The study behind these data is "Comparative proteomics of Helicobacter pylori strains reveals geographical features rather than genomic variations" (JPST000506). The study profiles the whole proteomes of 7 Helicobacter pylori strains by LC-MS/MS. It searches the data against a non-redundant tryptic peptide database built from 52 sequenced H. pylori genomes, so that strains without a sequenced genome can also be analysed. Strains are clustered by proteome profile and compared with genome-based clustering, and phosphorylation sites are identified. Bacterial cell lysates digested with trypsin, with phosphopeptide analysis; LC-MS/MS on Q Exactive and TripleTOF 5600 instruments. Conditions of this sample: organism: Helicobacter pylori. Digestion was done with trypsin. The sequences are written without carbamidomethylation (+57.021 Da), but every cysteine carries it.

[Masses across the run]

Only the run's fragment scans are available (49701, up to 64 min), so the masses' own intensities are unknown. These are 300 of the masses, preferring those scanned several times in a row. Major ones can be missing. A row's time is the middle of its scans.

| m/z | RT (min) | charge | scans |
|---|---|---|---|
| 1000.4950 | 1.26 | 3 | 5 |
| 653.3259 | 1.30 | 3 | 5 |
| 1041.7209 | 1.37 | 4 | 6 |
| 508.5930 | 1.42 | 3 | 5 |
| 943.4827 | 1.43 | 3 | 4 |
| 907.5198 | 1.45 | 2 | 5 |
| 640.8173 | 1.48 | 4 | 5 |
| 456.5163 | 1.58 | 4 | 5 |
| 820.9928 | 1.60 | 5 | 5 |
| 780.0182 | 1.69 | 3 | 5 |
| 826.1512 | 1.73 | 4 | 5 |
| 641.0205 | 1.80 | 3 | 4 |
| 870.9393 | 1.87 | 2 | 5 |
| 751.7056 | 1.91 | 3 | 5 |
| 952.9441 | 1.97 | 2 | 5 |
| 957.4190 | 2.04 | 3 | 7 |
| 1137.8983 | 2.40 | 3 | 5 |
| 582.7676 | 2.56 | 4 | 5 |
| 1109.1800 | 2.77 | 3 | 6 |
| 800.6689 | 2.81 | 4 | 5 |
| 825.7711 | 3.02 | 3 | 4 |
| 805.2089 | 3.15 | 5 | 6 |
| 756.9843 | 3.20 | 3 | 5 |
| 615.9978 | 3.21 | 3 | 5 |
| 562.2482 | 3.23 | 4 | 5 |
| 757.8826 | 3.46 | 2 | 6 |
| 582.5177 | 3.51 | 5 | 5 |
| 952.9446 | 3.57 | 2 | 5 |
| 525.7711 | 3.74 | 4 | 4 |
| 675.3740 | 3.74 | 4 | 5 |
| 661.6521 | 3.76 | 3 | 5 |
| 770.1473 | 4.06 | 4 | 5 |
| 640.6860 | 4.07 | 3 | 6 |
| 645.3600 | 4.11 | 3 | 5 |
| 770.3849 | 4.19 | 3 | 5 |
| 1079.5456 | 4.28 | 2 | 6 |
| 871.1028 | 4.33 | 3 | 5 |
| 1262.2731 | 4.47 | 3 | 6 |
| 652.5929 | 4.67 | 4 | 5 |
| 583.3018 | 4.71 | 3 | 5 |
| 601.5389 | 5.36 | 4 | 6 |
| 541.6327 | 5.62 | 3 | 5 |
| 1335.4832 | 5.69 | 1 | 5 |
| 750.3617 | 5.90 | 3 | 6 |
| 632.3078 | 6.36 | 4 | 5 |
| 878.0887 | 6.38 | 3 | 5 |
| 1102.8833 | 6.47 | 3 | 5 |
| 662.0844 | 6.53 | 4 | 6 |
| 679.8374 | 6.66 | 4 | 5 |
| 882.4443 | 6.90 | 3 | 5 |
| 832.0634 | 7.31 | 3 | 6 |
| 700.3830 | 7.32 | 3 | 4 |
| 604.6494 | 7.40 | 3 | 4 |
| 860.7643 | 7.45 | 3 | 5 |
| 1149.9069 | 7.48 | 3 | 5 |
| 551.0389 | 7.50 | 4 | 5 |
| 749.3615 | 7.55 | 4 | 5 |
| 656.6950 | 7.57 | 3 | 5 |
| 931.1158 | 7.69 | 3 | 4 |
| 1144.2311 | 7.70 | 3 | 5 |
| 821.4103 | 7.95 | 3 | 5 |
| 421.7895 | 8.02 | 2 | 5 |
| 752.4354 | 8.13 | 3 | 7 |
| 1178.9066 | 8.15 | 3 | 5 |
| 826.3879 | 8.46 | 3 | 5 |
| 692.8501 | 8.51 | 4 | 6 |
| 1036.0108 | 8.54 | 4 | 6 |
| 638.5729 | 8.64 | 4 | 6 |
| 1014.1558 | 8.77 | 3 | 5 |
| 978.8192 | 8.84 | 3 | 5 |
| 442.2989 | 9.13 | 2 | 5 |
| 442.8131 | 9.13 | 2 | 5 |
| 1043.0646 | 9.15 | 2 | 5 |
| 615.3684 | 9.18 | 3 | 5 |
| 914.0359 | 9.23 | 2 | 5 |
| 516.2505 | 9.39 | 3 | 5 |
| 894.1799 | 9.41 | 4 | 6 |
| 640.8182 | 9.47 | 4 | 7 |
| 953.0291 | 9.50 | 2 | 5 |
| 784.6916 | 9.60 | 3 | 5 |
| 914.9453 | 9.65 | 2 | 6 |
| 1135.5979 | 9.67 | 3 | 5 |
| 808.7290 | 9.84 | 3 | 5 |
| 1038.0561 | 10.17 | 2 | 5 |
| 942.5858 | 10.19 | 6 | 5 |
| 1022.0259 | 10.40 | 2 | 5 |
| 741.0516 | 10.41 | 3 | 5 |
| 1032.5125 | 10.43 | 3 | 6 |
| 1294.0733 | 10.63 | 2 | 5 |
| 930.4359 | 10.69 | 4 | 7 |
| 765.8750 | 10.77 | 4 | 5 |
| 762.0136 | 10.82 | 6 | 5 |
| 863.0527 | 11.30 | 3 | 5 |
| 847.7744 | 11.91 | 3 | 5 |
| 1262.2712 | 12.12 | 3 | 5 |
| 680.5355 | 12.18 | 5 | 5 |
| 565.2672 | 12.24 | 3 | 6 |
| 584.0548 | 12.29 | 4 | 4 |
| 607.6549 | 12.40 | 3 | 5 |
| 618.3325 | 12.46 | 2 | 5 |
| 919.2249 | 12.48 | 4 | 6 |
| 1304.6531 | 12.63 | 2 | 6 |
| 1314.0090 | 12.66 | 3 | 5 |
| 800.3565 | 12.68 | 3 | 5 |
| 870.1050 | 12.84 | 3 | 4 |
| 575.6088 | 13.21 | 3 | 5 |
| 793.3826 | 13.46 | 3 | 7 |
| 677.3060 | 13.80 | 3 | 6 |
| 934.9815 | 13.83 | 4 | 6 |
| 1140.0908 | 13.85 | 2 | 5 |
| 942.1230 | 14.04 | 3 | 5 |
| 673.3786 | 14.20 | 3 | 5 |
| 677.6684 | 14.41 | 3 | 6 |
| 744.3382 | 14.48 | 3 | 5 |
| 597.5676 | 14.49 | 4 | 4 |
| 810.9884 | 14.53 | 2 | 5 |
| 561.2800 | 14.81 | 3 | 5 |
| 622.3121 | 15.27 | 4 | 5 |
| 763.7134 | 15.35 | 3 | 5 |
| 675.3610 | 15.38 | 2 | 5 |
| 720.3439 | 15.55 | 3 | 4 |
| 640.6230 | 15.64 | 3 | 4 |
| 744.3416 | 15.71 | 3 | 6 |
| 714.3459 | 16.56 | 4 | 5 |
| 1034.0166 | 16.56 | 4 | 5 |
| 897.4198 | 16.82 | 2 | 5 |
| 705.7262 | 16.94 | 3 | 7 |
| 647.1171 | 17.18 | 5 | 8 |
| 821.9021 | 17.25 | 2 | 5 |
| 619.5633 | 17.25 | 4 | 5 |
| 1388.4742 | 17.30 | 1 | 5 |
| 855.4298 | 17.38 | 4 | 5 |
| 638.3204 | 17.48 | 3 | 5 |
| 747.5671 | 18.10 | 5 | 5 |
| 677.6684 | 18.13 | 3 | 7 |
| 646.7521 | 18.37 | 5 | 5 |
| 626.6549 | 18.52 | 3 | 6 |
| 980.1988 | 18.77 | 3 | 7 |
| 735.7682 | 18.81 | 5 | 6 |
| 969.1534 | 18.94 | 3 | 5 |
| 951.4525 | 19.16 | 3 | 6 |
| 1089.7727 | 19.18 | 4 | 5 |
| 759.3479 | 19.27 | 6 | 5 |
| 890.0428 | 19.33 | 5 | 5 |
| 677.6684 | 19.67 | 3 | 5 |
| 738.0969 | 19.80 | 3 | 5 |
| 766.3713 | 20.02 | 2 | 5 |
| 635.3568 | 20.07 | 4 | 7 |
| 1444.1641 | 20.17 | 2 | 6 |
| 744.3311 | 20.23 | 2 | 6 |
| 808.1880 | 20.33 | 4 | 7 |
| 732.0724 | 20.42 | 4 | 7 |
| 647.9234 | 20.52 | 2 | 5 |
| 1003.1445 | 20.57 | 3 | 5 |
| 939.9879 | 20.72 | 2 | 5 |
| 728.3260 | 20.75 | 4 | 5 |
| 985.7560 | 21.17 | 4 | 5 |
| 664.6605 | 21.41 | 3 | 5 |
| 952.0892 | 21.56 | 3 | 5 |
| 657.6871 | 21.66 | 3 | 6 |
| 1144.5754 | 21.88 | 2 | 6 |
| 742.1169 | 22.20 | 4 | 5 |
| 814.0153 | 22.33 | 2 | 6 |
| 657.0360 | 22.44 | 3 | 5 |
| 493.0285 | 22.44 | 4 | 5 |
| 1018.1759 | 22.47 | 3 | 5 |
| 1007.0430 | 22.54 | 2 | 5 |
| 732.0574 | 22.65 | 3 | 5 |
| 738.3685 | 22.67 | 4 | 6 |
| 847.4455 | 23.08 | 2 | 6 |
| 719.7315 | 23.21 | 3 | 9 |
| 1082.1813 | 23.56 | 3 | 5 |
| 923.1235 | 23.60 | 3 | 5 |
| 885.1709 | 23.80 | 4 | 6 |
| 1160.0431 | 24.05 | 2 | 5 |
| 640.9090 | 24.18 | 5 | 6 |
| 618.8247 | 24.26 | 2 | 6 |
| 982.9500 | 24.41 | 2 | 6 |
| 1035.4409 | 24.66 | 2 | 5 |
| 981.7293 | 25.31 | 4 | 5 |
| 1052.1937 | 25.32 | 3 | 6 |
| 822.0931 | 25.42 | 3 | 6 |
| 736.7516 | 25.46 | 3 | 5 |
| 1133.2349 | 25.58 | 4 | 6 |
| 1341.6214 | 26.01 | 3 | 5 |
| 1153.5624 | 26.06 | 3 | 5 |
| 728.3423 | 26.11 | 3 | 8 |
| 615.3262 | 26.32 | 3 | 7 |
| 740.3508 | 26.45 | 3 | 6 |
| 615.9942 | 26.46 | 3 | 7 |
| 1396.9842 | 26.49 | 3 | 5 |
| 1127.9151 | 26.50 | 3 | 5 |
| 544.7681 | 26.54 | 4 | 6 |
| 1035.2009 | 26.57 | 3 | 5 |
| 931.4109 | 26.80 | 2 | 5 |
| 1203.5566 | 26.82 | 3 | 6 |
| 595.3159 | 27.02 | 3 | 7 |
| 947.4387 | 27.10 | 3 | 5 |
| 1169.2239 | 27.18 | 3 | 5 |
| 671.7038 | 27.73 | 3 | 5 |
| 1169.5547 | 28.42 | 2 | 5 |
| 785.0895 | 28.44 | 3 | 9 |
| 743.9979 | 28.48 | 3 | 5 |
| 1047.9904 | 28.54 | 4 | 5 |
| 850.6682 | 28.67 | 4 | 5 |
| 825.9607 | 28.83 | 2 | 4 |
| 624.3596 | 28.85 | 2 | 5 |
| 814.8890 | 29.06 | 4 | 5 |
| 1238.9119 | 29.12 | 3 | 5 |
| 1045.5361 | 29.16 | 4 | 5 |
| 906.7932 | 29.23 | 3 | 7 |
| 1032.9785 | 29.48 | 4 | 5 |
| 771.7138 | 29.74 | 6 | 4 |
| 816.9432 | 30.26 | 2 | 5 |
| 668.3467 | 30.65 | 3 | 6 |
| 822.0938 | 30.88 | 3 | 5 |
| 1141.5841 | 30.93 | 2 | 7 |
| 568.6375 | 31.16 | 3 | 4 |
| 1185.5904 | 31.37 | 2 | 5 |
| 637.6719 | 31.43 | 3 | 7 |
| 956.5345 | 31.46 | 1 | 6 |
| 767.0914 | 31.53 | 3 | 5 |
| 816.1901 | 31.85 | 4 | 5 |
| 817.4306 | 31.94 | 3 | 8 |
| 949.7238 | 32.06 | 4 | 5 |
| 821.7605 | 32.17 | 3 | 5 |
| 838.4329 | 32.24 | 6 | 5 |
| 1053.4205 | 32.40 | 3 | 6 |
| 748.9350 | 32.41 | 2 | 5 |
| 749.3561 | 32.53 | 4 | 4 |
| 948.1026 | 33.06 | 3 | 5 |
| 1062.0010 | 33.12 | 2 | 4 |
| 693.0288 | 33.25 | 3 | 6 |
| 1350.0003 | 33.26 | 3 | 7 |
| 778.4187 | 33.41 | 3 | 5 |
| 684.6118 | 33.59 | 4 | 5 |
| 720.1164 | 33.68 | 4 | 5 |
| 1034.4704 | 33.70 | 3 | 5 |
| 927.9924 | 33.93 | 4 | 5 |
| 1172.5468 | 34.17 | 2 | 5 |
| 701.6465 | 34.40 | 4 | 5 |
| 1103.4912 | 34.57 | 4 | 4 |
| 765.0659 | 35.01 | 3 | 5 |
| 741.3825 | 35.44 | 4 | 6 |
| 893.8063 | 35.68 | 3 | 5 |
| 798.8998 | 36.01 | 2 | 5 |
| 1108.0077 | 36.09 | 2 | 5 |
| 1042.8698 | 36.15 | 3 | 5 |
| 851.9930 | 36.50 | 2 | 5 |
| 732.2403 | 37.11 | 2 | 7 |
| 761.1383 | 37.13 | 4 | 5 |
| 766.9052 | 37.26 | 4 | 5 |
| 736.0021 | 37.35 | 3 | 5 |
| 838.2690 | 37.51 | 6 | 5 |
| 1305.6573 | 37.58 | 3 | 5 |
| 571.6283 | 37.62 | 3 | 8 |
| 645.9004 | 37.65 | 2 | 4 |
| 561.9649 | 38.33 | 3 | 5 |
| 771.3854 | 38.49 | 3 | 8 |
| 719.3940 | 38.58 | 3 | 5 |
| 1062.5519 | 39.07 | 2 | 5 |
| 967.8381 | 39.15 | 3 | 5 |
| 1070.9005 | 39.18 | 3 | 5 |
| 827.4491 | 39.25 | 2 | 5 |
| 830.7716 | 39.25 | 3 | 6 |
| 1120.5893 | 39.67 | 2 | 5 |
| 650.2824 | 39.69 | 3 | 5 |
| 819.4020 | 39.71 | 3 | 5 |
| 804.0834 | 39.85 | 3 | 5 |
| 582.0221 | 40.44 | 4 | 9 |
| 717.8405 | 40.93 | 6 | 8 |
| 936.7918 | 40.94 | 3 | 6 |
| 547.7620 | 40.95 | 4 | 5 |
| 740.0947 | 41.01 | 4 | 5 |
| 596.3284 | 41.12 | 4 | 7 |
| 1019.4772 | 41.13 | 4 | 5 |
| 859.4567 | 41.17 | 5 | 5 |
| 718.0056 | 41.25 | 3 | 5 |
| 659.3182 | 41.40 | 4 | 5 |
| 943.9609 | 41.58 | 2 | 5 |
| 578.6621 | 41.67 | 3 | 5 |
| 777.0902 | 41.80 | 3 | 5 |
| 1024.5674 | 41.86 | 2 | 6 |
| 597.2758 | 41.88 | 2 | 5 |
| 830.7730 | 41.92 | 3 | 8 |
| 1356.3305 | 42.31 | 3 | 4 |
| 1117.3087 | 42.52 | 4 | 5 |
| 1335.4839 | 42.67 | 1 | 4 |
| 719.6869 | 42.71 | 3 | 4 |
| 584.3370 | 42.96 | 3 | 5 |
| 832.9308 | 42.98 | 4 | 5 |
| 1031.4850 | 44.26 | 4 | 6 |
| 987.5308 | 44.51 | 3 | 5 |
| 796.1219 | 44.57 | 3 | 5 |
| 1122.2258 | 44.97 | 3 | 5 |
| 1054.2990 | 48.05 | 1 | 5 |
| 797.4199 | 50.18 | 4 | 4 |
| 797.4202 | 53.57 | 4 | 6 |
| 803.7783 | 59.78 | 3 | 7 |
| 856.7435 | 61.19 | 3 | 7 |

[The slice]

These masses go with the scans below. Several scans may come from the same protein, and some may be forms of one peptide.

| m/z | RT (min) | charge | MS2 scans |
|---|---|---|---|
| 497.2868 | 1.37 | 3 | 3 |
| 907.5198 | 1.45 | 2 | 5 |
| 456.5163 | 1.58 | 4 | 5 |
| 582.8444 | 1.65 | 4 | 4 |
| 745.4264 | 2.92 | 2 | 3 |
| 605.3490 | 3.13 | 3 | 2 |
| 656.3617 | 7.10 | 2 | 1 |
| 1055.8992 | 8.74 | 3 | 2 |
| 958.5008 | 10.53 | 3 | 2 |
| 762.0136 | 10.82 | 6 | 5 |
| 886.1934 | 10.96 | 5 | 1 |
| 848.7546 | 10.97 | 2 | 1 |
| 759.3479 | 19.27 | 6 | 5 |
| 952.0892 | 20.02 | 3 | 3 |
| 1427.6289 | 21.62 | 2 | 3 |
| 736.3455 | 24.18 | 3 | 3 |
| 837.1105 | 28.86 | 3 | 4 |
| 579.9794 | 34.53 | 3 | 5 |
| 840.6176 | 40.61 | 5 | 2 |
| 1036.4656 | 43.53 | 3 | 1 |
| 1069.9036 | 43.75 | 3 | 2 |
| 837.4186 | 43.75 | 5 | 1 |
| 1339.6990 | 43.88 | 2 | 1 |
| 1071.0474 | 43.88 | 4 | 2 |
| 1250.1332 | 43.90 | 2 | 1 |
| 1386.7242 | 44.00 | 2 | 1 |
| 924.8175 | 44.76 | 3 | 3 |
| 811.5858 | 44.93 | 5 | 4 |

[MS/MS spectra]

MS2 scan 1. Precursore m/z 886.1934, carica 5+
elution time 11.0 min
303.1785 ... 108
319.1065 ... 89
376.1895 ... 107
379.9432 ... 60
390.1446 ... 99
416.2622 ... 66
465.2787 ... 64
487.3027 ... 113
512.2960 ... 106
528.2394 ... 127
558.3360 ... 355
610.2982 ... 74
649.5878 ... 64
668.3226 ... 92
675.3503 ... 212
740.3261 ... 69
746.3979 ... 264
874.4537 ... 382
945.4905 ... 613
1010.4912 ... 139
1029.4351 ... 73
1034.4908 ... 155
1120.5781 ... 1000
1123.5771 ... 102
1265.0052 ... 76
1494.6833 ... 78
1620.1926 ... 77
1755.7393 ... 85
Fragment annotation:
ion	m/z
y4	512.2960
y5	675.3503
y6	746.3979
y7	874.4537
y8	945.4905
b3	319.1065
b4	390.1446
Possible peptides:
- M[Oxidation]GNANMIDSMIHDGLWDAFNDYHM[Oxidation]GITADNVAQAYHISR: very low
- M[Oxidation]GNANMIDSM[Oxidation]IHDGLWDAFNDYHMGITADNVAQAYHISR: very low
- M[Oxidation]GNANM[Oxidation]IDSMIHDGLWDAFNDYHMGITADNVAQAYHISR: very low
Protein: Acetyl-CoA acetyltransferase (BB406_06735, A0AAE5NZE7), if the peptide is right

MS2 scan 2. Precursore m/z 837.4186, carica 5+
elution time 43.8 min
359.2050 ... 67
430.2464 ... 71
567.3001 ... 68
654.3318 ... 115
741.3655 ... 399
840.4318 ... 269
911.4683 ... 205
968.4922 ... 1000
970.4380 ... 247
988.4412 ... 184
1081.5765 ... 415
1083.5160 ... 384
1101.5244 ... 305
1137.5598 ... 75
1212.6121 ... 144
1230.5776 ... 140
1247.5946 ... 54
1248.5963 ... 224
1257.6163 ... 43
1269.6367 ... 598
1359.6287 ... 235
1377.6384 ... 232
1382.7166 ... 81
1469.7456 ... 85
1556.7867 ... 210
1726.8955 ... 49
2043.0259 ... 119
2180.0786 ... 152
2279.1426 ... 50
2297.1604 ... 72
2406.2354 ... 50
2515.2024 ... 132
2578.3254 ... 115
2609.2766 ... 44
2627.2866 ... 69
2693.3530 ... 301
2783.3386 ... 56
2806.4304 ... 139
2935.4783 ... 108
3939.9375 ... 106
Fragment annotation:
ion	m/z
y3	359.2050
y4	430.2464
y5	567.3001
y6	654.3318
y7	741.3655
y8	840.4318
y9	911.4683
y10	968.4922
y11	1081.5765
y12	1212.6121
y13	1269.6367
y14	1382.7166
y15	1469.7456
y16	1556.7867
y18	1726.8955
y21	2043.0259
y22	2180.0786
y24	2406.2354
y26	2578.3254
y27	2693.3530
y28	2806.4304
y29	2935.4783
b8	988.4412
b9	1101.5244
b10	1248.5963
b11	1377.6384
b20	2297.1604
b22²⁺	1257.6163
b23	2627.2866
b8-H2O	970.4380
b9-H2O	1083.5160
b10-H2O	1230.5776
b11-H2O	1359.6287
b20-H2O	2279.1426
b23-H2O	2609.2766
b25-H2O	2783.3386
Possible peptides:
- EIEAMREELFEIDTALLHGVCGISSLGMIGAVSSHASPR: very high
Protein: Putative L-lactate dehydrogenase subunit YkgG (BCM300_00142, A0A238GTJ9)

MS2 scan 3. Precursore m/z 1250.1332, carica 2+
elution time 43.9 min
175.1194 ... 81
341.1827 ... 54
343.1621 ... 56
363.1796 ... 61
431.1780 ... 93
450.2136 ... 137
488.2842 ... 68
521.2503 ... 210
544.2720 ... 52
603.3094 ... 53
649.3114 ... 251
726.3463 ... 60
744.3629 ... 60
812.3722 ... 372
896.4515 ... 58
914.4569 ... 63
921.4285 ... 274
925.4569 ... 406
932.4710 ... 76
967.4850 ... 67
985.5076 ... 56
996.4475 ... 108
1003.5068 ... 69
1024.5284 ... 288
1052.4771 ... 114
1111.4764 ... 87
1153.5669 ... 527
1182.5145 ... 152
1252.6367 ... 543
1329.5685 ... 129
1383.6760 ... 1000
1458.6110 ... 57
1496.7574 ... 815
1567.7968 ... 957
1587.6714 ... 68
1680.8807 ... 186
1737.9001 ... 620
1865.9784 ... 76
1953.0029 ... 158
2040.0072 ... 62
Fragment annotation:
ion	m/z
y1	175.1194
y3	363.1796
y4	450.2136
y5	521.2503
y6	649.3114
y7	812.3722
y8	925.4569
y9	1024.5284
y10	1153.5669
y11	1252.6367
y12	1383.6760
y13	1496.7574
y14	1567.7968
y15	1680.8807
y16	1737.9001
y17	1865.9784
y18	1953.0029
b10	932.4710
b11	1003.5068
b4-H2O	341.1827
b10-H2O	914.4569
Possible peptides:
- VSTATSSQGLALMVEVLYQASGMR: very high
Protein: 2-oxoacid:ferredoxin oxidoreductase subunit alpha (RGC53_05220, A0A293SDE7)

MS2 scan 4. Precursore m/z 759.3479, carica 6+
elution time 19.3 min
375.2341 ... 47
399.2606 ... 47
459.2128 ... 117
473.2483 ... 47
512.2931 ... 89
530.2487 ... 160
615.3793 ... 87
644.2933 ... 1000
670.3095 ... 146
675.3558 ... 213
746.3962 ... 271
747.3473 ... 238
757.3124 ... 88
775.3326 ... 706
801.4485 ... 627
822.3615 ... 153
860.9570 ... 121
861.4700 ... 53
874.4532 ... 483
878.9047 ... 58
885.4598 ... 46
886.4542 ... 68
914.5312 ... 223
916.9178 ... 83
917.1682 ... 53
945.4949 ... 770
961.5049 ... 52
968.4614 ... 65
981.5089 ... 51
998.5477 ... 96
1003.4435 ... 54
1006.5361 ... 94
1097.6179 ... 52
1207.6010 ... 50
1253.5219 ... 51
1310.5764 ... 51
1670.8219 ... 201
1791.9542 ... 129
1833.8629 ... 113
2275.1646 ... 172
Fragment annotation:
ion	m/z
y3	375.2341
y4	512.2931
y5	675.3558
y6	746.3962
y7	874.4532
y8	945.4949
y8²⁺	473.2483
b4	459.2128
b5	530.2487
b6	644.2933
b7	775.3326
b9	1003.4435
b15²⁺	822.3615
b16²⁺	878.9047
Possible peptides:
- RMGNANMIDSMIHDGLWDAFNDYHMGITADNVAQAYHISR: high
Protein: Acetyl-CoA acetyltransferase (BB406_06735, A0AAE5NZE7)

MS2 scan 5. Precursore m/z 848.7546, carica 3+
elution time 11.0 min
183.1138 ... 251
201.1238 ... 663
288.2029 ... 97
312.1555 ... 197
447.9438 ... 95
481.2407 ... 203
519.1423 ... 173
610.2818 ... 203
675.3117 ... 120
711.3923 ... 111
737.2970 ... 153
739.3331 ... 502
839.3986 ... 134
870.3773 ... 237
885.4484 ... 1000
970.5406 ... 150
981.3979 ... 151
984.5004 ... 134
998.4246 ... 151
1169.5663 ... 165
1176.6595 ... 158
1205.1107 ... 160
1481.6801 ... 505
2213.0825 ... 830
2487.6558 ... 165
Fragment annotation:
ion	m/z
y4	481.2407
y5	610.2818
y6	739.3331
y7	870.3773
y8	998.4246
b2	201.1238
y8-NH3	981.3979
b2-H2O	183.1138
b3-H2O	312.1555
Possible peptides:
- LSEPFLDRIDLFVQMEEGNYK at M+1: high
Protein: YifB family Mg chelatase-like AAA ATPase (F7218_04555, A0A7K1P0C2)

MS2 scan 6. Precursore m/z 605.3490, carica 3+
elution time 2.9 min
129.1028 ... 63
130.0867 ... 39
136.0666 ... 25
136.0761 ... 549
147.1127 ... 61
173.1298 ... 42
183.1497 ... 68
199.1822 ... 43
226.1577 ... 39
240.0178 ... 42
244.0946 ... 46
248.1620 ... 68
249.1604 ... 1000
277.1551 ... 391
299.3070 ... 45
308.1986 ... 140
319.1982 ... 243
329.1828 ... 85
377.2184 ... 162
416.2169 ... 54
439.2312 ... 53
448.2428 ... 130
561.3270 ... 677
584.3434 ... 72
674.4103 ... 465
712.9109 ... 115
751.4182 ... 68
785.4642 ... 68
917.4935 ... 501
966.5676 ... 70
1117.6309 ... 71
Fragment annotation:
ion	m/z
y1	147.1127
y2	248.1620
y3	319.1982
y4	448.2428
y5	561.3270
y6	674.4103
y8	917.4935
y10	1117.6309
y13²⁺	712.9109
b2	277.1551
b5	584.3434
y1-H2O	129.1028
y1-NH3	130.0867
a2	249.1604
internal-NE	244.0946
internal-LPP	308.1986
immonium Y	136.0761
Possible peptides:
- YILPPLSLNEILEATK: very high
Protein: YifB family Mg chelatase-like AAA ATPase (F7218_04555, A0A7K1P0C2)

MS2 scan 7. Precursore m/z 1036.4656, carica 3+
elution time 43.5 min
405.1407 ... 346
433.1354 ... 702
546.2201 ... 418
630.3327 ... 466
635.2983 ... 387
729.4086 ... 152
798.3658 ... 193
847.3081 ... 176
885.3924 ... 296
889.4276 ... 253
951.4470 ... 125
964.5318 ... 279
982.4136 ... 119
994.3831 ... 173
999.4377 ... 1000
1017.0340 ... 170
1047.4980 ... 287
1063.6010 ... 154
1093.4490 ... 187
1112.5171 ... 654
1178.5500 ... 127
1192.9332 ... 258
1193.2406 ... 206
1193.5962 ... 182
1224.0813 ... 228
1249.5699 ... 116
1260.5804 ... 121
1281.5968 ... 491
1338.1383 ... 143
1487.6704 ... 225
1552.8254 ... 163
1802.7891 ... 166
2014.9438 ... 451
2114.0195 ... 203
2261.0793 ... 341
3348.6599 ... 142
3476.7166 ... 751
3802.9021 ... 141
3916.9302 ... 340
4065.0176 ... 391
Fragment annotation:
ion	m/z
y8	630.3327
y9	729.4086
y10	889.4276
y12	1047.4980
y13	1178.5500
y14	1249.5699
y19	1802.7891
y20²⁺	951.4470
y21	2014.9438
y22	2114.0195
y23	2261.0793
y25²⁺	1224.0813
y26²⁺	1281.5968
y27²⁺	1338.1383
b4	433.1354
b5	546.2201
b8	847.3081
b9	994.3831
b10	1093.4490
y30-H2O²⁺	1487.6704
b16-H2O²⁺	885.3924
a4	405.1407
Possible peptides:
- DN[Ammonia-loss]GYIDGEFVLVESEHAAMSACVGAAAAGGR: very low
Protein: 2-oxoacid:ferredoxin oxidoreductase subunit alpha (RGC53_05220, A0A293SDE7), if the peptide is right

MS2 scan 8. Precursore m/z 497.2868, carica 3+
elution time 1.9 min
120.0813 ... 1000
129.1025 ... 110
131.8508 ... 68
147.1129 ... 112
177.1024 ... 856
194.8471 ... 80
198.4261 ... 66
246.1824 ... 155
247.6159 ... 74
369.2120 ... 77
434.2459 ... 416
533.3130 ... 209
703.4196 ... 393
Fragment annotation:
ion	m/z
y1	147.1129
y2	246.1824
y4	434.2459
y5	533.3130
y7	703.4196
y1-H2O	129.1025
a2	177.1024
internal-PTGL	369.2120
immonium F	120.0813
Possible peptides:
- GFPTGLLTGLVGMVK: high
Protein: DNA polymerase I (polA, P56105)

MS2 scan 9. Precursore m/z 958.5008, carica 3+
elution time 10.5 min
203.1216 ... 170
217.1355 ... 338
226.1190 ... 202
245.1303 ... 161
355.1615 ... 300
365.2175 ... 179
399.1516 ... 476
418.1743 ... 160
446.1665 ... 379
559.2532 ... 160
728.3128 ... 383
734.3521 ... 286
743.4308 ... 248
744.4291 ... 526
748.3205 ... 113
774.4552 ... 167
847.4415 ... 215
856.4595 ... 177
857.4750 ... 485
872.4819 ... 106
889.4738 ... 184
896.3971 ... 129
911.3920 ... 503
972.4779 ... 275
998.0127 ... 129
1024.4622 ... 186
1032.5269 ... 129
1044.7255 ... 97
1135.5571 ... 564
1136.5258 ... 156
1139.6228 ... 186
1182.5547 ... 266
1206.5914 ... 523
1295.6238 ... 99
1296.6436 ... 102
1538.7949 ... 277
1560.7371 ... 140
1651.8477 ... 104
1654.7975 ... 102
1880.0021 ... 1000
Fragment annotation:
ion	m/z
y6	748.3205
y7	911.3920
y8	1024.4622
y10	1182.5547
y11	1295.6238
b2	245.1303
a2	217.1355
Possible peptides:
- MLSEFLLANPHVLLISAIYTNDNER: high
Protein: Methyl-accepting chemotaxis protein (TlpA) (A0A6F8EBP9) (or a close relative)

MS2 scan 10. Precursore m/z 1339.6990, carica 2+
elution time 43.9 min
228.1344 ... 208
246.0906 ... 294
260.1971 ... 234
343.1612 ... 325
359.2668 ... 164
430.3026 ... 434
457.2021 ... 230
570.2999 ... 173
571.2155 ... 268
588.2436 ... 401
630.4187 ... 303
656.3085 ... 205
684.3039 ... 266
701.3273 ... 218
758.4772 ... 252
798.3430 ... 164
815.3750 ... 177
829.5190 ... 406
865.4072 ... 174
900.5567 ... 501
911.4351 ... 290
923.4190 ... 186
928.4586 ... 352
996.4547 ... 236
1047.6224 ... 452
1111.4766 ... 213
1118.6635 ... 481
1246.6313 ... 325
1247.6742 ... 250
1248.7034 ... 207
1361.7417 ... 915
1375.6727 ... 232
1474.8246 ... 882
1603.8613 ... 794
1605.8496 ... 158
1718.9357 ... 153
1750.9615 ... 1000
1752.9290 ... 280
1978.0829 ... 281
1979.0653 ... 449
Fragment annotation:
ion	m/z
y2	260.1971
y3	359.2668
y4	430.3026
y6	630.4187
y7	758.4772
y8	829.5190
y9	900.5567
y10	1047.6224
y11	1118.6635
y13	1361.7417
y14	1474.8246
y15	1603.8613
y16	1750.9615
y18	1978.0829
b2	246.0906
b5	588.2436
b6	701.3273
b7	815.3750
b8	928.4586
b5-NH3	571.2155
b6-NH3	684.3039
b7-NH3	798.3430
b8-NH3	911.4351
internal-NL	228.1344
internal-LND	343.1612
internal-NLND	457.2021
Possible peptides:
- MNLNDINLFELNEAFAAQSLAVLK: low
- MNLNDINLFELNEAFAAQSIAVLK: low
- MNINDINLFELNEAFAAQSIAVLK: very low
Protein: Acetyl-CoA acetyltransferase (BB406_06735, A0AAE5NZE7)

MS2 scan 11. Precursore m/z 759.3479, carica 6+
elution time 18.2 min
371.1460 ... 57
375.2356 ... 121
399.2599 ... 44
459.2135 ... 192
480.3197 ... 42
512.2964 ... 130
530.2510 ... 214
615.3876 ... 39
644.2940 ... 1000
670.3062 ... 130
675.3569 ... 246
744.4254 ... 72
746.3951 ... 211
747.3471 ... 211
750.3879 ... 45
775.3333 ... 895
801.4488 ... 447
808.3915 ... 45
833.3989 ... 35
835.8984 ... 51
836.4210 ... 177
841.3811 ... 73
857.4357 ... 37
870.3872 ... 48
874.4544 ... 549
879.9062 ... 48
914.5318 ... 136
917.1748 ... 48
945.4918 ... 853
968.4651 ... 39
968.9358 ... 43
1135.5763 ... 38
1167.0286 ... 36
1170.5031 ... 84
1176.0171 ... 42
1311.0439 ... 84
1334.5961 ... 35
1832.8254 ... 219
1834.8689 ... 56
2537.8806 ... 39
Same precursor as scan 4. Recurring here: scan 4's b6, b7, y3, y4, y5, y6, y7 and y8.
Fragment annotation:
ion	m/z
y3	375.2356
y4	512.2964
y5	675.3569
y6	746.3951
y7	874.4544
y8	945.4918
b4	459.2135
b5	530.2510
b6	644.2940
b7	775.3333
b12	1334.5961
Possible peptides:
- RMGNANMIDSMIHDGLWDAFNDYHMGITADNVAQAYHISR: high
Protein: Acetyl-CoA acetyltransferase (BB406_06735, A0AAE5NZE7)

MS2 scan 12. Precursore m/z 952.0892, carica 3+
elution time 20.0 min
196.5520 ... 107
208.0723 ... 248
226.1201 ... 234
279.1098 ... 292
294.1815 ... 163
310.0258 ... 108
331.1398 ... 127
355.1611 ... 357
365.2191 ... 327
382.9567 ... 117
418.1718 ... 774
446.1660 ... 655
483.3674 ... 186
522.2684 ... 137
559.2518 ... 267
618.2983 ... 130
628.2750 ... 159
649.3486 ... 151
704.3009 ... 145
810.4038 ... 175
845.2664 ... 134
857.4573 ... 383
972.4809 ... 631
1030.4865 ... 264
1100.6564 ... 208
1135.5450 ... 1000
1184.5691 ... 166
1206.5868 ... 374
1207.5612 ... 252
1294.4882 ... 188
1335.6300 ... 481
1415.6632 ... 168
Fragment annotation:
ion	m/z
y2	294.1815
y3	365.2191
y7	857.4573
y8	972.4809
y9	1135.5450
y10	1206.5868
y11	1335.6300
b4	446.1660
b5	559.2518
b6-H2O	628.2750
a4	418.1718
internal-PQ	226.1201
internal-SGW	331.1398
internal-PQE	355.1611
Possible peptides:
- DSGWISLCTCNPQEAYDFTLMAFK: high
Protein: 2-oxoacid:ferredoxin oxidoreductase subunit alpha (RGC53_05220, A0A293SDE7)

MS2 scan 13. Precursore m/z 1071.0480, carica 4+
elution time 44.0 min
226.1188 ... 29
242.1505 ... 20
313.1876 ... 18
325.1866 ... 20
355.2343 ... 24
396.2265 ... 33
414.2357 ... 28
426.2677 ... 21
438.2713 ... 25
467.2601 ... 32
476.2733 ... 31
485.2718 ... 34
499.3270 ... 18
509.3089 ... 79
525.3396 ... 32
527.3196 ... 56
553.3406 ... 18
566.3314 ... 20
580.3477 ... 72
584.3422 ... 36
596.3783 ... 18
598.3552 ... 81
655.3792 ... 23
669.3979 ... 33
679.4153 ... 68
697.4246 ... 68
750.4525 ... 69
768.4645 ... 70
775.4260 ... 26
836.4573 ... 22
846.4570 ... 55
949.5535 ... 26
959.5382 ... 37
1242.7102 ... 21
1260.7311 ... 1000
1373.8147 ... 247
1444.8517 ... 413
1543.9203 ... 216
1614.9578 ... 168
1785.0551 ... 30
Fragment annotation:
ion	m/z
y4	476.2733
y7	775.4260
y8	846.4570
y9	959.5382
y11-H2O²⁺	584.3422
Possible peptides:
- CFEDDNITHVNNKIDPLNDIEIIELELILADIATLDK at M+2: very low
- CFEDDNITHVNNKIDPLN[Deamidated]DIEIIELELILADIATLDK at M+1: very low
- CFEDDNITHVNN[Deamidated]KIDPLNDIEIIELELILADIATLDK at M+1: very low
- CFEDDN[Deamidated]ITHVNNKIDPLNDIEIIELELILADIATLDK at M+1: very low
Protein: Ribosome-binding ATPase YchF (ychF, A0A1Q9J8R5), if the peptide is right

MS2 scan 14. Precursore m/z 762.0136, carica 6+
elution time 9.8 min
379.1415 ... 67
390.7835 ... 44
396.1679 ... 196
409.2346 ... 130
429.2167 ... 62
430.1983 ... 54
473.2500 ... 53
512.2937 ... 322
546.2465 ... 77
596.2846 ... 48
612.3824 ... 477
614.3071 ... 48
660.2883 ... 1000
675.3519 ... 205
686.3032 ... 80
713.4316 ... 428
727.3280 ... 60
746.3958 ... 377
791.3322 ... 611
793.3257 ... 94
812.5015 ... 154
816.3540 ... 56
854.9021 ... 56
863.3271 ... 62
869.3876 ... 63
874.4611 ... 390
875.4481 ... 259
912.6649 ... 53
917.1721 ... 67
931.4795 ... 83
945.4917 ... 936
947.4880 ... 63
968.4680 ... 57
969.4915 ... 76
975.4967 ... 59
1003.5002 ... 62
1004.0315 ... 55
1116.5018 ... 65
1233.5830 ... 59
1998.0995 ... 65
Relative to scan 4, the neutral mass is about 15.99 Da heavier. The peaks in common include scan 4's y4, y5, y6, y7, y8 and y8²⁺. Moved by the same mass: that scan's b5 to 546.2465, b6 to 660.2883, b7 to 791.3322.
Fragment annotation:
ion	m/z
y4	512.2937
y5	675.3519
y6	746.3958
y7	874.4611
y8	945.4917
y8²⁺	473.2500
b5	546.2465
b6	660.2883
b7	791.3322
b7²⁺	396.1679
y7-NH3²⁺	429.2167
b7-CH4SO	727.3280
b14-NH3²⁺	793.3257
Possible peptides:
- RM[Oxidation]GNANMIDSMIHDGLWDAFNDYHMGITADNVAQAYHISR: low
Protein: Acetyl-CoA acetyltransferase (BB406_06735, A0AAE5NZE7), if the peptide is right

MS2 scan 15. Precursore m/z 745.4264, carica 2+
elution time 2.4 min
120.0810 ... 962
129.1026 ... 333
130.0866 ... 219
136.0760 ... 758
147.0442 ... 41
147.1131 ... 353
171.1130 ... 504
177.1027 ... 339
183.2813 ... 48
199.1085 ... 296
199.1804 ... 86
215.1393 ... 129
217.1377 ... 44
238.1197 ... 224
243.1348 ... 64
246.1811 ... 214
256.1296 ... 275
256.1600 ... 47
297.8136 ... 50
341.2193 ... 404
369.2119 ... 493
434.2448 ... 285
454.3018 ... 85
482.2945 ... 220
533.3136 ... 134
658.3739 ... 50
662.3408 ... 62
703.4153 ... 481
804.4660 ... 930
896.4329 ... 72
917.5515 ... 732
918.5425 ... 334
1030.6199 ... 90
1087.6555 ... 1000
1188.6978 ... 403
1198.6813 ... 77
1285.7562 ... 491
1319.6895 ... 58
Same neutral mass as scan 8, at another charge. Shared peaks include scan 8's y1, y2, y4, y5 and y7.
Fragment annotation:
ion	m/z
y1	147.1131
y2	246.1811
y4	434.2448
y5	533.3136
y7	703.4153
y8	804.4660
y9	917.5515
y11	1087.6555
y12	1188.6978
y13	1285.7562
y1-H2O	129.1026
y1-NH3	130.0866
a2	177.1027
internal-GL	171.1130
internal-PT	199.1085
internal-LT	215.1393
internal-PTG-H2O	238.1197
internal-PTG	256.1296
internal-PTGL	369.2119
internal-PTGLL	482.2945
immonium F	120.0810
Possible peptides:
- GFPTGLLTGLVGMVK: very high
Protein: DNA polymerase I (polA, P56105)

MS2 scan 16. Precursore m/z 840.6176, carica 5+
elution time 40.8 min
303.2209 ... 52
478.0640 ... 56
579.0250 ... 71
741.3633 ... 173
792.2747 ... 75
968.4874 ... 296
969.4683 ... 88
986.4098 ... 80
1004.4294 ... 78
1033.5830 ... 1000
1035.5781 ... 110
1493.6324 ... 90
Compared with scan 2, this peptide measures about 15.99 Da heavier. Shared peaks include scan 2's y7 and y10. Shifted by that mass: scan 2's b8 to 1004.4294.
Fragment annotation:
ion	m/z
y7	741.3633
y10	968.4874
b8	1004.4294
b8-H2O	986.4098
Possible peptides:
- EIEAM[Oxidation]REELFEIDTALLHGVCGISSLGMIGAVSSHASPR: low
- EIEAMREELFEIDTALLHGVCGISSLGM[Oxidation]IGAVSSHASPR: very low
Protein: Putative L-lactate dehydrogenase subunit YkgG (BCM300_00142, A0A238GTJ9), if the peptide is right

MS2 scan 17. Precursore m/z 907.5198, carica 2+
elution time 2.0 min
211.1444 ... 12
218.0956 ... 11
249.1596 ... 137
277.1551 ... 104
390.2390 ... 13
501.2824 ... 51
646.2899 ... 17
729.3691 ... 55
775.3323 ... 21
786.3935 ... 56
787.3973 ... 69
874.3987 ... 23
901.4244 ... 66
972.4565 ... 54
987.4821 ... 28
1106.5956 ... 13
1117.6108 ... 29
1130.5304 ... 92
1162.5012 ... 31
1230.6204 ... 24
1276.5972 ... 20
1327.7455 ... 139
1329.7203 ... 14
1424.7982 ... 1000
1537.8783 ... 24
Fragment annotation:
ion	m/z
y10	1117.6108
y12	1327.7455
y13	1424.7982
y14	1537.8783
b2	277.1551
b3	390.2390
a2	249.1596
internal-LP	211.1444
Possible peptides:
- YILPPLSLNEILEATK: high
Protein: YifB family Mg chelatase-like AAA ATPase (F7218_04555, A0A7K1P0C2)

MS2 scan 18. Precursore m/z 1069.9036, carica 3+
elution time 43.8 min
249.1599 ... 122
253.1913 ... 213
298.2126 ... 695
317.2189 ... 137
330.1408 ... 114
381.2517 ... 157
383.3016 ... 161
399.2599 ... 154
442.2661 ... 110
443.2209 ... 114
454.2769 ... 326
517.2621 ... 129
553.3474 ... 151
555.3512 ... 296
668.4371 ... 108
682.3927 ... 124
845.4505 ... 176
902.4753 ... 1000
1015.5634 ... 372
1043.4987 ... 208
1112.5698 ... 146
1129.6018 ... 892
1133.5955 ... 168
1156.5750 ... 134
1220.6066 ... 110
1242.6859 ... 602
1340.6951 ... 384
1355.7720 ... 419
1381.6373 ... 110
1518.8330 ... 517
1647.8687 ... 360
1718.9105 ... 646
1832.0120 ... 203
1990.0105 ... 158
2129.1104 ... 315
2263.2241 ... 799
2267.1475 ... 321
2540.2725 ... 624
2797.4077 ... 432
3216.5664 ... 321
Fragment annotation:
ion	m/z
y3	317.2189
y4	454.2769
y5	553.3474
y6	682.3927
y7	845.4505
y8	902.4753
y9	1015.5634
y10	1129.6018
y11	1242.6859
y12	1355.7720
y13	1518.8330
y14	1647.8687
y15	1718.9105
y16	1832.0120
y23	2540.2725
y26	2797.4077
b3	298.2126
b7	668.4371
y10-NH3	1112.5698
internal-ALIT	399.2599
Possible peptides:
- IALITGVTGQDGSYLAEYLLNLGYEVHGLK: very high
Protein: GDP-mannose 4,6-dehydratase (gmd, A0ABD6HI03)

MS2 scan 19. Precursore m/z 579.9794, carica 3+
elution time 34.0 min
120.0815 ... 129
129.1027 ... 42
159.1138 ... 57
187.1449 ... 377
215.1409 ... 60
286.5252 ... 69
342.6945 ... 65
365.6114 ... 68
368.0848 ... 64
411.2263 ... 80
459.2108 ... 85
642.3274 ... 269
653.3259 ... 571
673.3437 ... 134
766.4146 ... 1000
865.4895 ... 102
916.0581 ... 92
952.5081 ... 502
Fragment annotation:
ion	m/z
y3	411.2263
y5	653.3259
y6	766.4146
y7	865.4895
y8	952.5081
b2	215.1409
b4	459.2108
b6	673.3437
y1-H2O	129.1027
a2	187.1449
Possible peptides:
- TIEDTILSVLNQTYK: very high
Protein: Glycosyltransferase (F7218_01850, A0A7K1NYY3)

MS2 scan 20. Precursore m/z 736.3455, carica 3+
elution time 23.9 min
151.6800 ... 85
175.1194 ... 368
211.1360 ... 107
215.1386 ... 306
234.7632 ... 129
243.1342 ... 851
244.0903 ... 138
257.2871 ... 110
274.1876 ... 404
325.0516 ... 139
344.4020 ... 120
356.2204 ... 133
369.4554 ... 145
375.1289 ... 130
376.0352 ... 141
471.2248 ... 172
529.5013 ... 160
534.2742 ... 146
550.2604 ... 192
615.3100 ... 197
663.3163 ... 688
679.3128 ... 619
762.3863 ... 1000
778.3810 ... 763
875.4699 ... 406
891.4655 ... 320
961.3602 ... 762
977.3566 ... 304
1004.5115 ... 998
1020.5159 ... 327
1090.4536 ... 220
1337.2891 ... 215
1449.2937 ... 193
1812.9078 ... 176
Fragment annotation:
ion	m/z
y1	175.1194
y2	274.1876
y4	534.2742
y5	663.3163
y6	762.3863
y7	875.4699
y8	1004.5115
b2	244.0903
b8	977.3566
b9	1090.4536
internal-EL-CO	215.1386
internal-EL	243.1342
internal-ELL	356.2204
Possible peptides:
- QDM[Oxidation]VDDQELLELVEMEVR: very high
Protein: Elongation factor Tu (tuf, P56003)

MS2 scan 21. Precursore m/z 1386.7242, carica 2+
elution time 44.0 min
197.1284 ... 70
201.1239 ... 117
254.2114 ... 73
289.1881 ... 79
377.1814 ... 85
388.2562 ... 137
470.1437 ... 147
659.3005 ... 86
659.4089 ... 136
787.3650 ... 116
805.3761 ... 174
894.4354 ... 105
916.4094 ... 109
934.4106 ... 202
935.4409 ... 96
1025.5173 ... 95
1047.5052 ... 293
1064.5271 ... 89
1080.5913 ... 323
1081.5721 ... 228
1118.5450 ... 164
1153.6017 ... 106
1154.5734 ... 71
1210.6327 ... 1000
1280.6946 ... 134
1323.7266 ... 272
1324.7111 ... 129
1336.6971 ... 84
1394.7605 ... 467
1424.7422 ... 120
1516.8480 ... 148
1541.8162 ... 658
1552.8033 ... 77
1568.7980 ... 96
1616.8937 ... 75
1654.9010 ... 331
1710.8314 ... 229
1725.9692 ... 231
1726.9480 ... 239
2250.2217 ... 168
Fragment annotation:
ion	m/z
y3	289.1881
y4	388.2562
y7	659.4089
y11	1153.6017
y12	1210.6327
y13	1323.7266
y14	1394.7605
y15	1541.8162
y16	1654.9010
y17	1725.9692
b3	377.1814
b7	805.3761
b8	934.4106
b9	1047.5052
b10	1118.5450
y2-NH3	201.1239
b7-H2O	787.3650
b8-H2O	916.4094
Possible peptides:
- TFQLEDAEIAIFALGTTYESAIVAAK: very high
Protein: 2-oxoacid:ferredoxin oxidoreductase subunit alpha (RGC53_05220, A0A293SDE7)

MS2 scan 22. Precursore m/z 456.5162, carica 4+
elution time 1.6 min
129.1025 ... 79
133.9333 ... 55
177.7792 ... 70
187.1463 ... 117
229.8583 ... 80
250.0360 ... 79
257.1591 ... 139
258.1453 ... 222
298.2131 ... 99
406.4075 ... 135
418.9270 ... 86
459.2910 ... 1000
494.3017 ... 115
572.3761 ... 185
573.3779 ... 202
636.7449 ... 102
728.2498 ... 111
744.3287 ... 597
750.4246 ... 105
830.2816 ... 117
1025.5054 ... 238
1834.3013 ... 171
Fragment annotation:
ion	m/z
y4	459.2910
y5	572.3761
b7	744.3287
b10	1025.5054
y1-H2O	129.1025
y2-H2O	257.1591
y2-NH3	258.1453
internal-IAL	298.2131
Possible peptides:
- SGSHFDLPIALLIALQK: high
Protein: YifB family Mg chelatase-like AAA ATPase (F7218_04555, A0A7K1P0C2)

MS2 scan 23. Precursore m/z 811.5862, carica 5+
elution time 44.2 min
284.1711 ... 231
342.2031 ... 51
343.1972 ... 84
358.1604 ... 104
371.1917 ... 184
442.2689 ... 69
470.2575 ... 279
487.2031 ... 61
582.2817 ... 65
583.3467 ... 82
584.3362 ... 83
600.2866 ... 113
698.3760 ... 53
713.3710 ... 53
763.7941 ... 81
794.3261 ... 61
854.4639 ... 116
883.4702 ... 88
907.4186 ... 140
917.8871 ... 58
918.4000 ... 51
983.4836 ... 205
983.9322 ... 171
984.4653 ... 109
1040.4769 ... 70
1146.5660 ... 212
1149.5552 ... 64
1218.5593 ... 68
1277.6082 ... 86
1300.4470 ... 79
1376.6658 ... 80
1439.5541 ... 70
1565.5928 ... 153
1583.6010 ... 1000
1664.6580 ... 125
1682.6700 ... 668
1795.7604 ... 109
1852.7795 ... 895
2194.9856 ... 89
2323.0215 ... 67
Fragment annotation:
ion	m/z
y2	284.1711
y12	1439.5541
y13²⁺	763.7941
y14	1583.6010
y15	1682.6700
y16	1795.7604
y17	1852.7795
y21	2323.0215
y22²⁺	1218.5593
b4	371.1917
b5	470.2575
b6	583.3467
b7	698.3760
b9	854.4639
b11	1146.5660
b12	1277.6082
b13	1376.6658
y14-H2O	1565.5928
y15-H2O	1664.6580
y17-H2O²⁺	917.8871
a4	343.1972
a5	442.2689
internal-EIV	342.2031
internal-LED	358.1604
internal-ELED	487.2031
Possible peptides:
- GAEIVLDGVEYMVLELEDILGIVGSGSCCHTNSHDHK: high
Protein: a variant or close relative of Co-chaperonin GroES (groES, P0A0R3)

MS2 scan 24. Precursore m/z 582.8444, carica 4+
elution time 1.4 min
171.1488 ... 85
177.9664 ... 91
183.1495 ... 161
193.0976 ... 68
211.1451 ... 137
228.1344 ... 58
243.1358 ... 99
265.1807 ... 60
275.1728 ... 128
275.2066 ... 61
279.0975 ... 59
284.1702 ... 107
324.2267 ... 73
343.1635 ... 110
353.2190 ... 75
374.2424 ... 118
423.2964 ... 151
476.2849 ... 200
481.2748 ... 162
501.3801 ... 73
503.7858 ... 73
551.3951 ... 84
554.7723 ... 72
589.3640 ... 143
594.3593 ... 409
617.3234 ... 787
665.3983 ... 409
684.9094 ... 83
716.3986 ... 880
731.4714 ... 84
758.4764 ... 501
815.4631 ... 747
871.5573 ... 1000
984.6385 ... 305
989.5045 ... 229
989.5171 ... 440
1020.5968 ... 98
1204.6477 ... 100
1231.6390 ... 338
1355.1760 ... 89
Fragment annotation:
ion	m/z
y2	275.2066
y4	501.3801
y6	758.4764
y7	871.5573
y8	984.6385
b2	211.1451
b3	324.2267
a2	183.1495
Possible peptides:
- IPLNEHGLLDLEILEQILKK: high
Protein: Aminotransferase class V-fold PLP-dependent enzyme (F7218_05950, A0A7K1P104)

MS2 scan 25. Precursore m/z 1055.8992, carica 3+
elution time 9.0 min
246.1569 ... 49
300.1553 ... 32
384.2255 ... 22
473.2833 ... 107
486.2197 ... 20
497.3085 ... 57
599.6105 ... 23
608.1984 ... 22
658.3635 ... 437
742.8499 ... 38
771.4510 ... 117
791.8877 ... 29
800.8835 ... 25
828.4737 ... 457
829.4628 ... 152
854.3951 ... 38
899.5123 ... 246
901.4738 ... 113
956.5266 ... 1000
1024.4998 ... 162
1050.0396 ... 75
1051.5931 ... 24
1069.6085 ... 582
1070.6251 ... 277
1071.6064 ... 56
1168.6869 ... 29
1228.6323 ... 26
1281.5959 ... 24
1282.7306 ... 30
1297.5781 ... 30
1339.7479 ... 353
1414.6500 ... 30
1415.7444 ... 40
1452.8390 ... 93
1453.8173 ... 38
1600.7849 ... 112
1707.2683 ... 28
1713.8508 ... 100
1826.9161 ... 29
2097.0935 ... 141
Fragment annotation:
ion	m/z
y2	246.1569
y4	473.2833
y6	658.3635
y7	771.4510
y8	828.4737
y9	899.5123
y10	956.5266
y11	1069.6085
y12	1168.6869
y13	1282.7306
y14	1339.7479
y15	1452.8390
b3	300.1553
b5	486.2197
b9	901.4738
b14	1414.6500
b16	1600.7849
b16²⁺	800.8835
b17	1713.8508
b18	1826.9161
b21	2097.0935
b15-NH3²⁺	742.8499
b16-H2O²⁺	791.8877
internal-LGNV	384.2255
Possible peptides:
- DALN[Deamidated]ASSLKPSDVDSVILGNVLGAGLGQNIAR: high
Protein: Acetyl-CoA acetyltransferase (BB406_06735, A0AAE5NZE7)

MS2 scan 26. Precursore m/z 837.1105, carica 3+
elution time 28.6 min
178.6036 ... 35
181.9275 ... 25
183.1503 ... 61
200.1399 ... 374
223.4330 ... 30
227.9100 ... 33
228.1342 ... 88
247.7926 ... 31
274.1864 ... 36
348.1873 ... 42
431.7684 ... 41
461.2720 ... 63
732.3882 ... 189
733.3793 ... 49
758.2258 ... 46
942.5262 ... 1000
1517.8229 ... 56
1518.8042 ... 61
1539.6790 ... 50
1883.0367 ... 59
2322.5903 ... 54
Fragment annotation:
ion	m/z
y3	348.1873
y4	461.2720
y7	732.3882
y9	942.5262
b2	228.1342
a2	200.1399
Possible peptides:
- NIIDFFNKPMLAYPIEAALNSK: high
Protein: Pseudaminic acid cytidylyltransferase (pseF, A0A2T6VDD1)

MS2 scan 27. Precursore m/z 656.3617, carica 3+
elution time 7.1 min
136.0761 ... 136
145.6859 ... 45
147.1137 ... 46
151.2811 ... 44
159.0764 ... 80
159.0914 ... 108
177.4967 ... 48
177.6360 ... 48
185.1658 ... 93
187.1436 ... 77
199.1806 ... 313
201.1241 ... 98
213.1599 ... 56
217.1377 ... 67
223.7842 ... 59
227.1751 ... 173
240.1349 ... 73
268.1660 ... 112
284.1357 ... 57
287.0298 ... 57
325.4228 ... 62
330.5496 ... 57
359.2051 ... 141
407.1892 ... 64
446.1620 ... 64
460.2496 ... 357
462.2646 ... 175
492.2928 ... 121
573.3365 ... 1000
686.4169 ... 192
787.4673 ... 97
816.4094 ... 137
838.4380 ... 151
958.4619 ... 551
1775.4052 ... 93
Fragment annotation: -
Possible peptides: none found

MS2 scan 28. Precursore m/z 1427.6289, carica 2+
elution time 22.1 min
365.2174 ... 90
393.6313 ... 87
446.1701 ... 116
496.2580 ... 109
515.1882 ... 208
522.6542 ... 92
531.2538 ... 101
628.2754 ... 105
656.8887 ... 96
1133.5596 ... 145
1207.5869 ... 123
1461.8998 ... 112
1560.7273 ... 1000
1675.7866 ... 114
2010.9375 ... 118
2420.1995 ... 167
Fragment annotation:
ion	m/z
y3	365.2174
y4	496.2580
y13	1560.7273
b4	446.1701
b6-H2O	628.2754
Possible peptides:
- DSGWISLCTCNPQEAYDFTLMAFK: low
Protein: 2-oxoacid:ferredoxin oxidoreductase subunit alpha (RGC53_05220, A0A293SDE7), if the peptide is right

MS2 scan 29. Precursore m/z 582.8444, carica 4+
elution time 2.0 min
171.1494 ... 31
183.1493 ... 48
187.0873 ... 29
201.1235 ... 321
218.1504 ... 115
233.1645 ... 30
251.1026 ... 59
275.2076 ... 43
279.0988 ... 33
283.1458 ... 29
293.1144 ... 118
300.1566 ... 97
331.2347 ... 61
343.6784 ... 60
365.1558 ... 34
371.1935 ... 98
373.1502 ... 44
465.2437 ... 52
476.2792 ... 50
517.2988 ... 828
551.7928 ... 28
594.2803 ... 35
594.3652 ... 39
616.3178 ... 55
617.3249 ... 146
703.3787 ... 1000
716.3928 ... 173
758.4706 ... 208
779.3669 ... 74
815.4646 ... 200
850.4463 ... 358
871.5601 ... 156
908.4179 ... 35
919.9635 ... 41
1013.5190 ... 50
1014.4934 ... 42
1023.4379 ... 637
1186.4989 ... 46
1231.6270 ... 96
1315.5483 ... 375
Same precursor as scan 24. The peaks in common include scan 24's y2, y6 and y7.
Fragment annotation:
ion	m/z
y2	275.2076
y6	758.4706
y7	871.5601
b10²⁺	551.7928
b6-H2O²⁺	343.6784
a2	183.1493
Possible peptides:
- IPLNEHGLLDLEILEQILKK: low
Protein: Aminotransferase class V-fold PLP-dependent enzyme (F7218_05950, A0A7K1P104), if the peptide is right
Looks chimeric with: DLVYEANEDYEHFWGELAK/4 at m/z 582.77, with y2 218.1504, y3 331.2347, y5 517.2988, y6 703.3787, y7 850.4463

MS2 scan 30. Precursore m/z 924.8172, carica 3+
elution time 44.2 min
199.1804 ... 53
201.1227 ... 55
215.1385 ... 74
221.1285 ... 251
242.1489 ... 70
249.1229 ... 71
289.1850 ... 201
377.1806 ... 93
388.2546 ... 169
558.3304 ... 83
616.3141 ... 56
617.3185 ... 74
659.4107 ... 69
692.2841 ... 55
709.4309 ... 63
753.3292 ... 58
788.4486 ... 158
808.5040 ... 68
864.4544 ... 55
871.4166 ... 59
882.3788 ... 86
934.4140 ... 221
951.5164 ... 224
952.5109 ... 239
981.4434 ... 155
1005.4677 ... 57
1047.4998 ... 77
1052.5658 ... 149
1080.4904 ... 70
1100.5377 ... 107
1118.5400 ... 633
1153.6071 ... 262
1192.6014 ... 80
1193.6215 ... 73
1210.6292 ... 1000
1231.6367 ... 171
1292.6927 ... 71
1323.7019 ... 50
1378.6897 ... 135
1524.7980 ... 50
The same neutral mass as scan 21, in a different charge state and at about the same time. The peaks in common include scan 21's b9, b10, y3, y4, y7, y11, y12 and y13.
Fragment annotation:
ion	m/z
y3	289.1850
y4	388.2546
y7	659.4107
y8	788.4486
y9	951.5164
y10	1052.5658
y11	1153.6071
y12	1210.6292
y13	1323.7019
b2	249.1229
b3	377.1806
b8	934.4140
b9	1047.4998
b10	1118.5400
b12	1378.6897
y2-NH3	201.1227
y15-NH3	1524.7980
b10-H2O	1100.5377
a2	221.1285
internal-QL	242.1489
Possible peptides:
- TFQLEDAEIAIFALGTTYESAIVAAK: very high
Protein: 2-oxoacid:ferredoxin oxidoreductase subunit alpha (RGC53_05220, A0A293SDE7)

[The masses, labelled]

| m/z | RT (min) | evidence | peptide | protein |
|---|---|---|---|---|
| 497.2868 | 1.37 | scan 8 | GFPTGLLTGLVGMVK | polA |
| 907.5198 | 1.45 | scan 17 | YILPPLSLNEILEATK | YifB family Mg chelatase-like AAA ATPase (A0A7K1P0C2) |
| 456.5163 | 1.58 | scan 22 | SGSHFDLPIALLIALQK | YifB family Mg chelatase-like AAA ATPase (A0A7K1P0C2) |
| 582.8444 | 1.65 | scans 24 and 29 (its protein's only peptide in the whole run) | IPLNEHGLLDLEILEQILKK | Aminotransferase class V-fold PLP-dependent enzyme (A0A7K1P104) (rests on one peptide) |
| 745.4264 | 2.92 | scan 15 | GFPTGLLTGLVGMVK | polA |
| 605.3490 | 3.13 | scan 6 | YILPPLSLNEILEATK | YifB family Mg chelatase-like AAA ATPase (A0A7K1P0C2) |
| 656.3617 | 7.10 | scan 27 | unassigned | - |
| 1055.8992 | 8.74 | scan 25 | DALN[Deamidated]ASSLKPSDVDSVILGNVLGAGLGQNIAR | Acetyl-CoA acetyltransferase (A0AAE5NZE7) |
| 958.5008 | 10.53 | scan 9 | MLSEFLLANPHVLLISAIYTNDNER | Methyl-accepting chemotaxis protein (TlpA) (A0A6F8EBP9) (or a close relative) |
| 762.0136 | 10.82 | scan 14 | RM[Oxidation]GNANMIDSMIHDGLWDAFNDYHMGITADNVAQAYHISR (uncertain) | Acetyl-CoA acetyltransferase (A0AAE5NZE7), if the peptide is right |
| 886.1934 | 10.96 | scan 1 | M[Oxidation]GNANMIDSMIHDGLWDAFNDYHM[Oxidation]GITADNVAQAYHISR (only a guess) | Acetyl-CoA acetyltransferase (A0AAE5NZE7), if the peptide is right |
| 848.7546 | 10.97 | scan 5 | LSEPFLDRIDLFVQMEEGNYK at M+1 | YifB family Mg chelatase-like AAA ATPase (A0A7K1P0C2) |
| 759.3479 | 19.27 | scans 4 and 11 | RMGNANMIDSMIHDGLWDAFNDYHMGITADNVAQAYHISR | Acetyl-CoA acetyltransferase (A0AAE5NZE7) |
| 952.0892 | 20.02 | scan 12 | DSGWISLCTCNPQEAYDFTLMAFK | 2-oxoacid:ferredoxin oxidoreductase subunit alpha (A0A293SDE7) |
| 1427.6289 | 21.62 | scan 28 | DSGWISLCTCNPQEAYDFTLMAFK (uncertain) | 2-oxoacid:ferredoxin oxidoreductase subunit alpha (A0A293SDE7), if the peptide is right |
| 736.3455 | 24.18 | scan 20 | QDM[Oxidation]VDDQELLELVEMEVR | tuf |
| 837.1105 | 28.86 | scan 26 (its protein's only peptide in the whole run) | NIIDFFNKPMLAYPIEAALNSK | pseF (rests on one peptide) |
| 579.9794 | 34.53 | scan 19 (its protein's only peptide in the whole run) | TIEDTILSVLNQTYK | Glycosyltransferase (A0A7K1NYY3) (rests on one peptide) |
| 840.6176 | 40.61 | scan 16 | EIEAM[Oxidation]REELFEIDTALLHGVCGISSLGMIGAVSSHASPR (uncertain) | Putative L-lactate dehydrogenase subunit YkgG (A0A238GTJ9), if the peptide is right |
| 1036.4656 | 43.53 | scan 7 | DN[Ammonia-loss]GYIDGEFVLVESEHAAMSACVGAAAAGGR (only a guess) | 2-oxoacid:ferredoxin oxidoreductase subunit alpha (A0A293SDE7), if the peptide is right |
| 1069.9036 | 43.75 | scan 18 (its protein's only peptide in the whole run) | IALITGVTGQDGSYLAEYLLNLGYEVHGLK | gmd (rests on one peptide) |
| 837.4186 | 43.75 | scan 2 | EIEAMREELFEIDTALLHGVCGISSLGMIGAVSSHASPR | Putative L-lactate dehydrogenase subunit YkgG (A0A238GTJ9) |
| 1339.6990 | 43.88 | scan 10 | MNLNDINLFELNEAFAAQSLAVLK (I or L uncertain) | Acetyl-CoA acetyltransferase (A0AAE5NZE7) |
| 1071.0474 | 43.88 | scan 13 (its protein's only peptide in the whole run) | CFEDDNITHVNNKIDPLNDIEIIELELILADIATLDK at M+2 (only a guess) | ychF, if the peptide is right (rests on one peptide) |
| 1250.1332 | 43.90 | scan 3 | VSTATSSQGLALMVEVLYQASGMR | 2-oxoacid:ferredoxin oxidoreductase subunit alpha (A0A293SDE7) |
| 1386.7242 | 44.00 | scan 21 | TFQLEDAEIAIFALGTTYESAIVAAK | 2-oxoacid:ferredoxin oxidoreductase subunit alpha (A0A293SDE7) |
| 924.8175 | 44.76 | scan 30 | TFQLEDAEIAIFALGTTYESAIVAAK | 2-oxoacid:ferredoxin oxidoreductase subunit alpha (A0A293SDE7) |
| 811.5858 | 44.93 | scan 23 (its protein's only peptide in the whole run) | GAEIVLDGVEYMVLELEDILGIVGSGSCCHTNSHDHK | a variant or close relative of groES (rests on one peptide) |

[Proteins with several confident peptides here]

- Scans 3, 12, 21 and 30: 3 peptides of 2-oxoacid:ferredoxin oxidoreductase subunit alpha (RGC53_05220, A0A293SDE7). These scans cover residues 82-105, 135-158 and 262-287 of its 407 residues. Scans 7 and 28 may belong here too.
- Scans 4, 10, 11 and 25: 3 peptides of Acetyl-CoA acetyltransferase (BB406_06735, A0AAE5NZE7). These scans cover residues 36-67, 133-172 and 304-327 of its 391 residues. Scans 1 and 14 may belong here too.
- Scans 5, 6, 17 and 22: 3 peptides of YifB family Mg chelatase-like AAA ATPase (F7218_04555, A0A7K1P0C2). These scans cover residues 76-92, 243-258 and 384-404 of its 506 residues.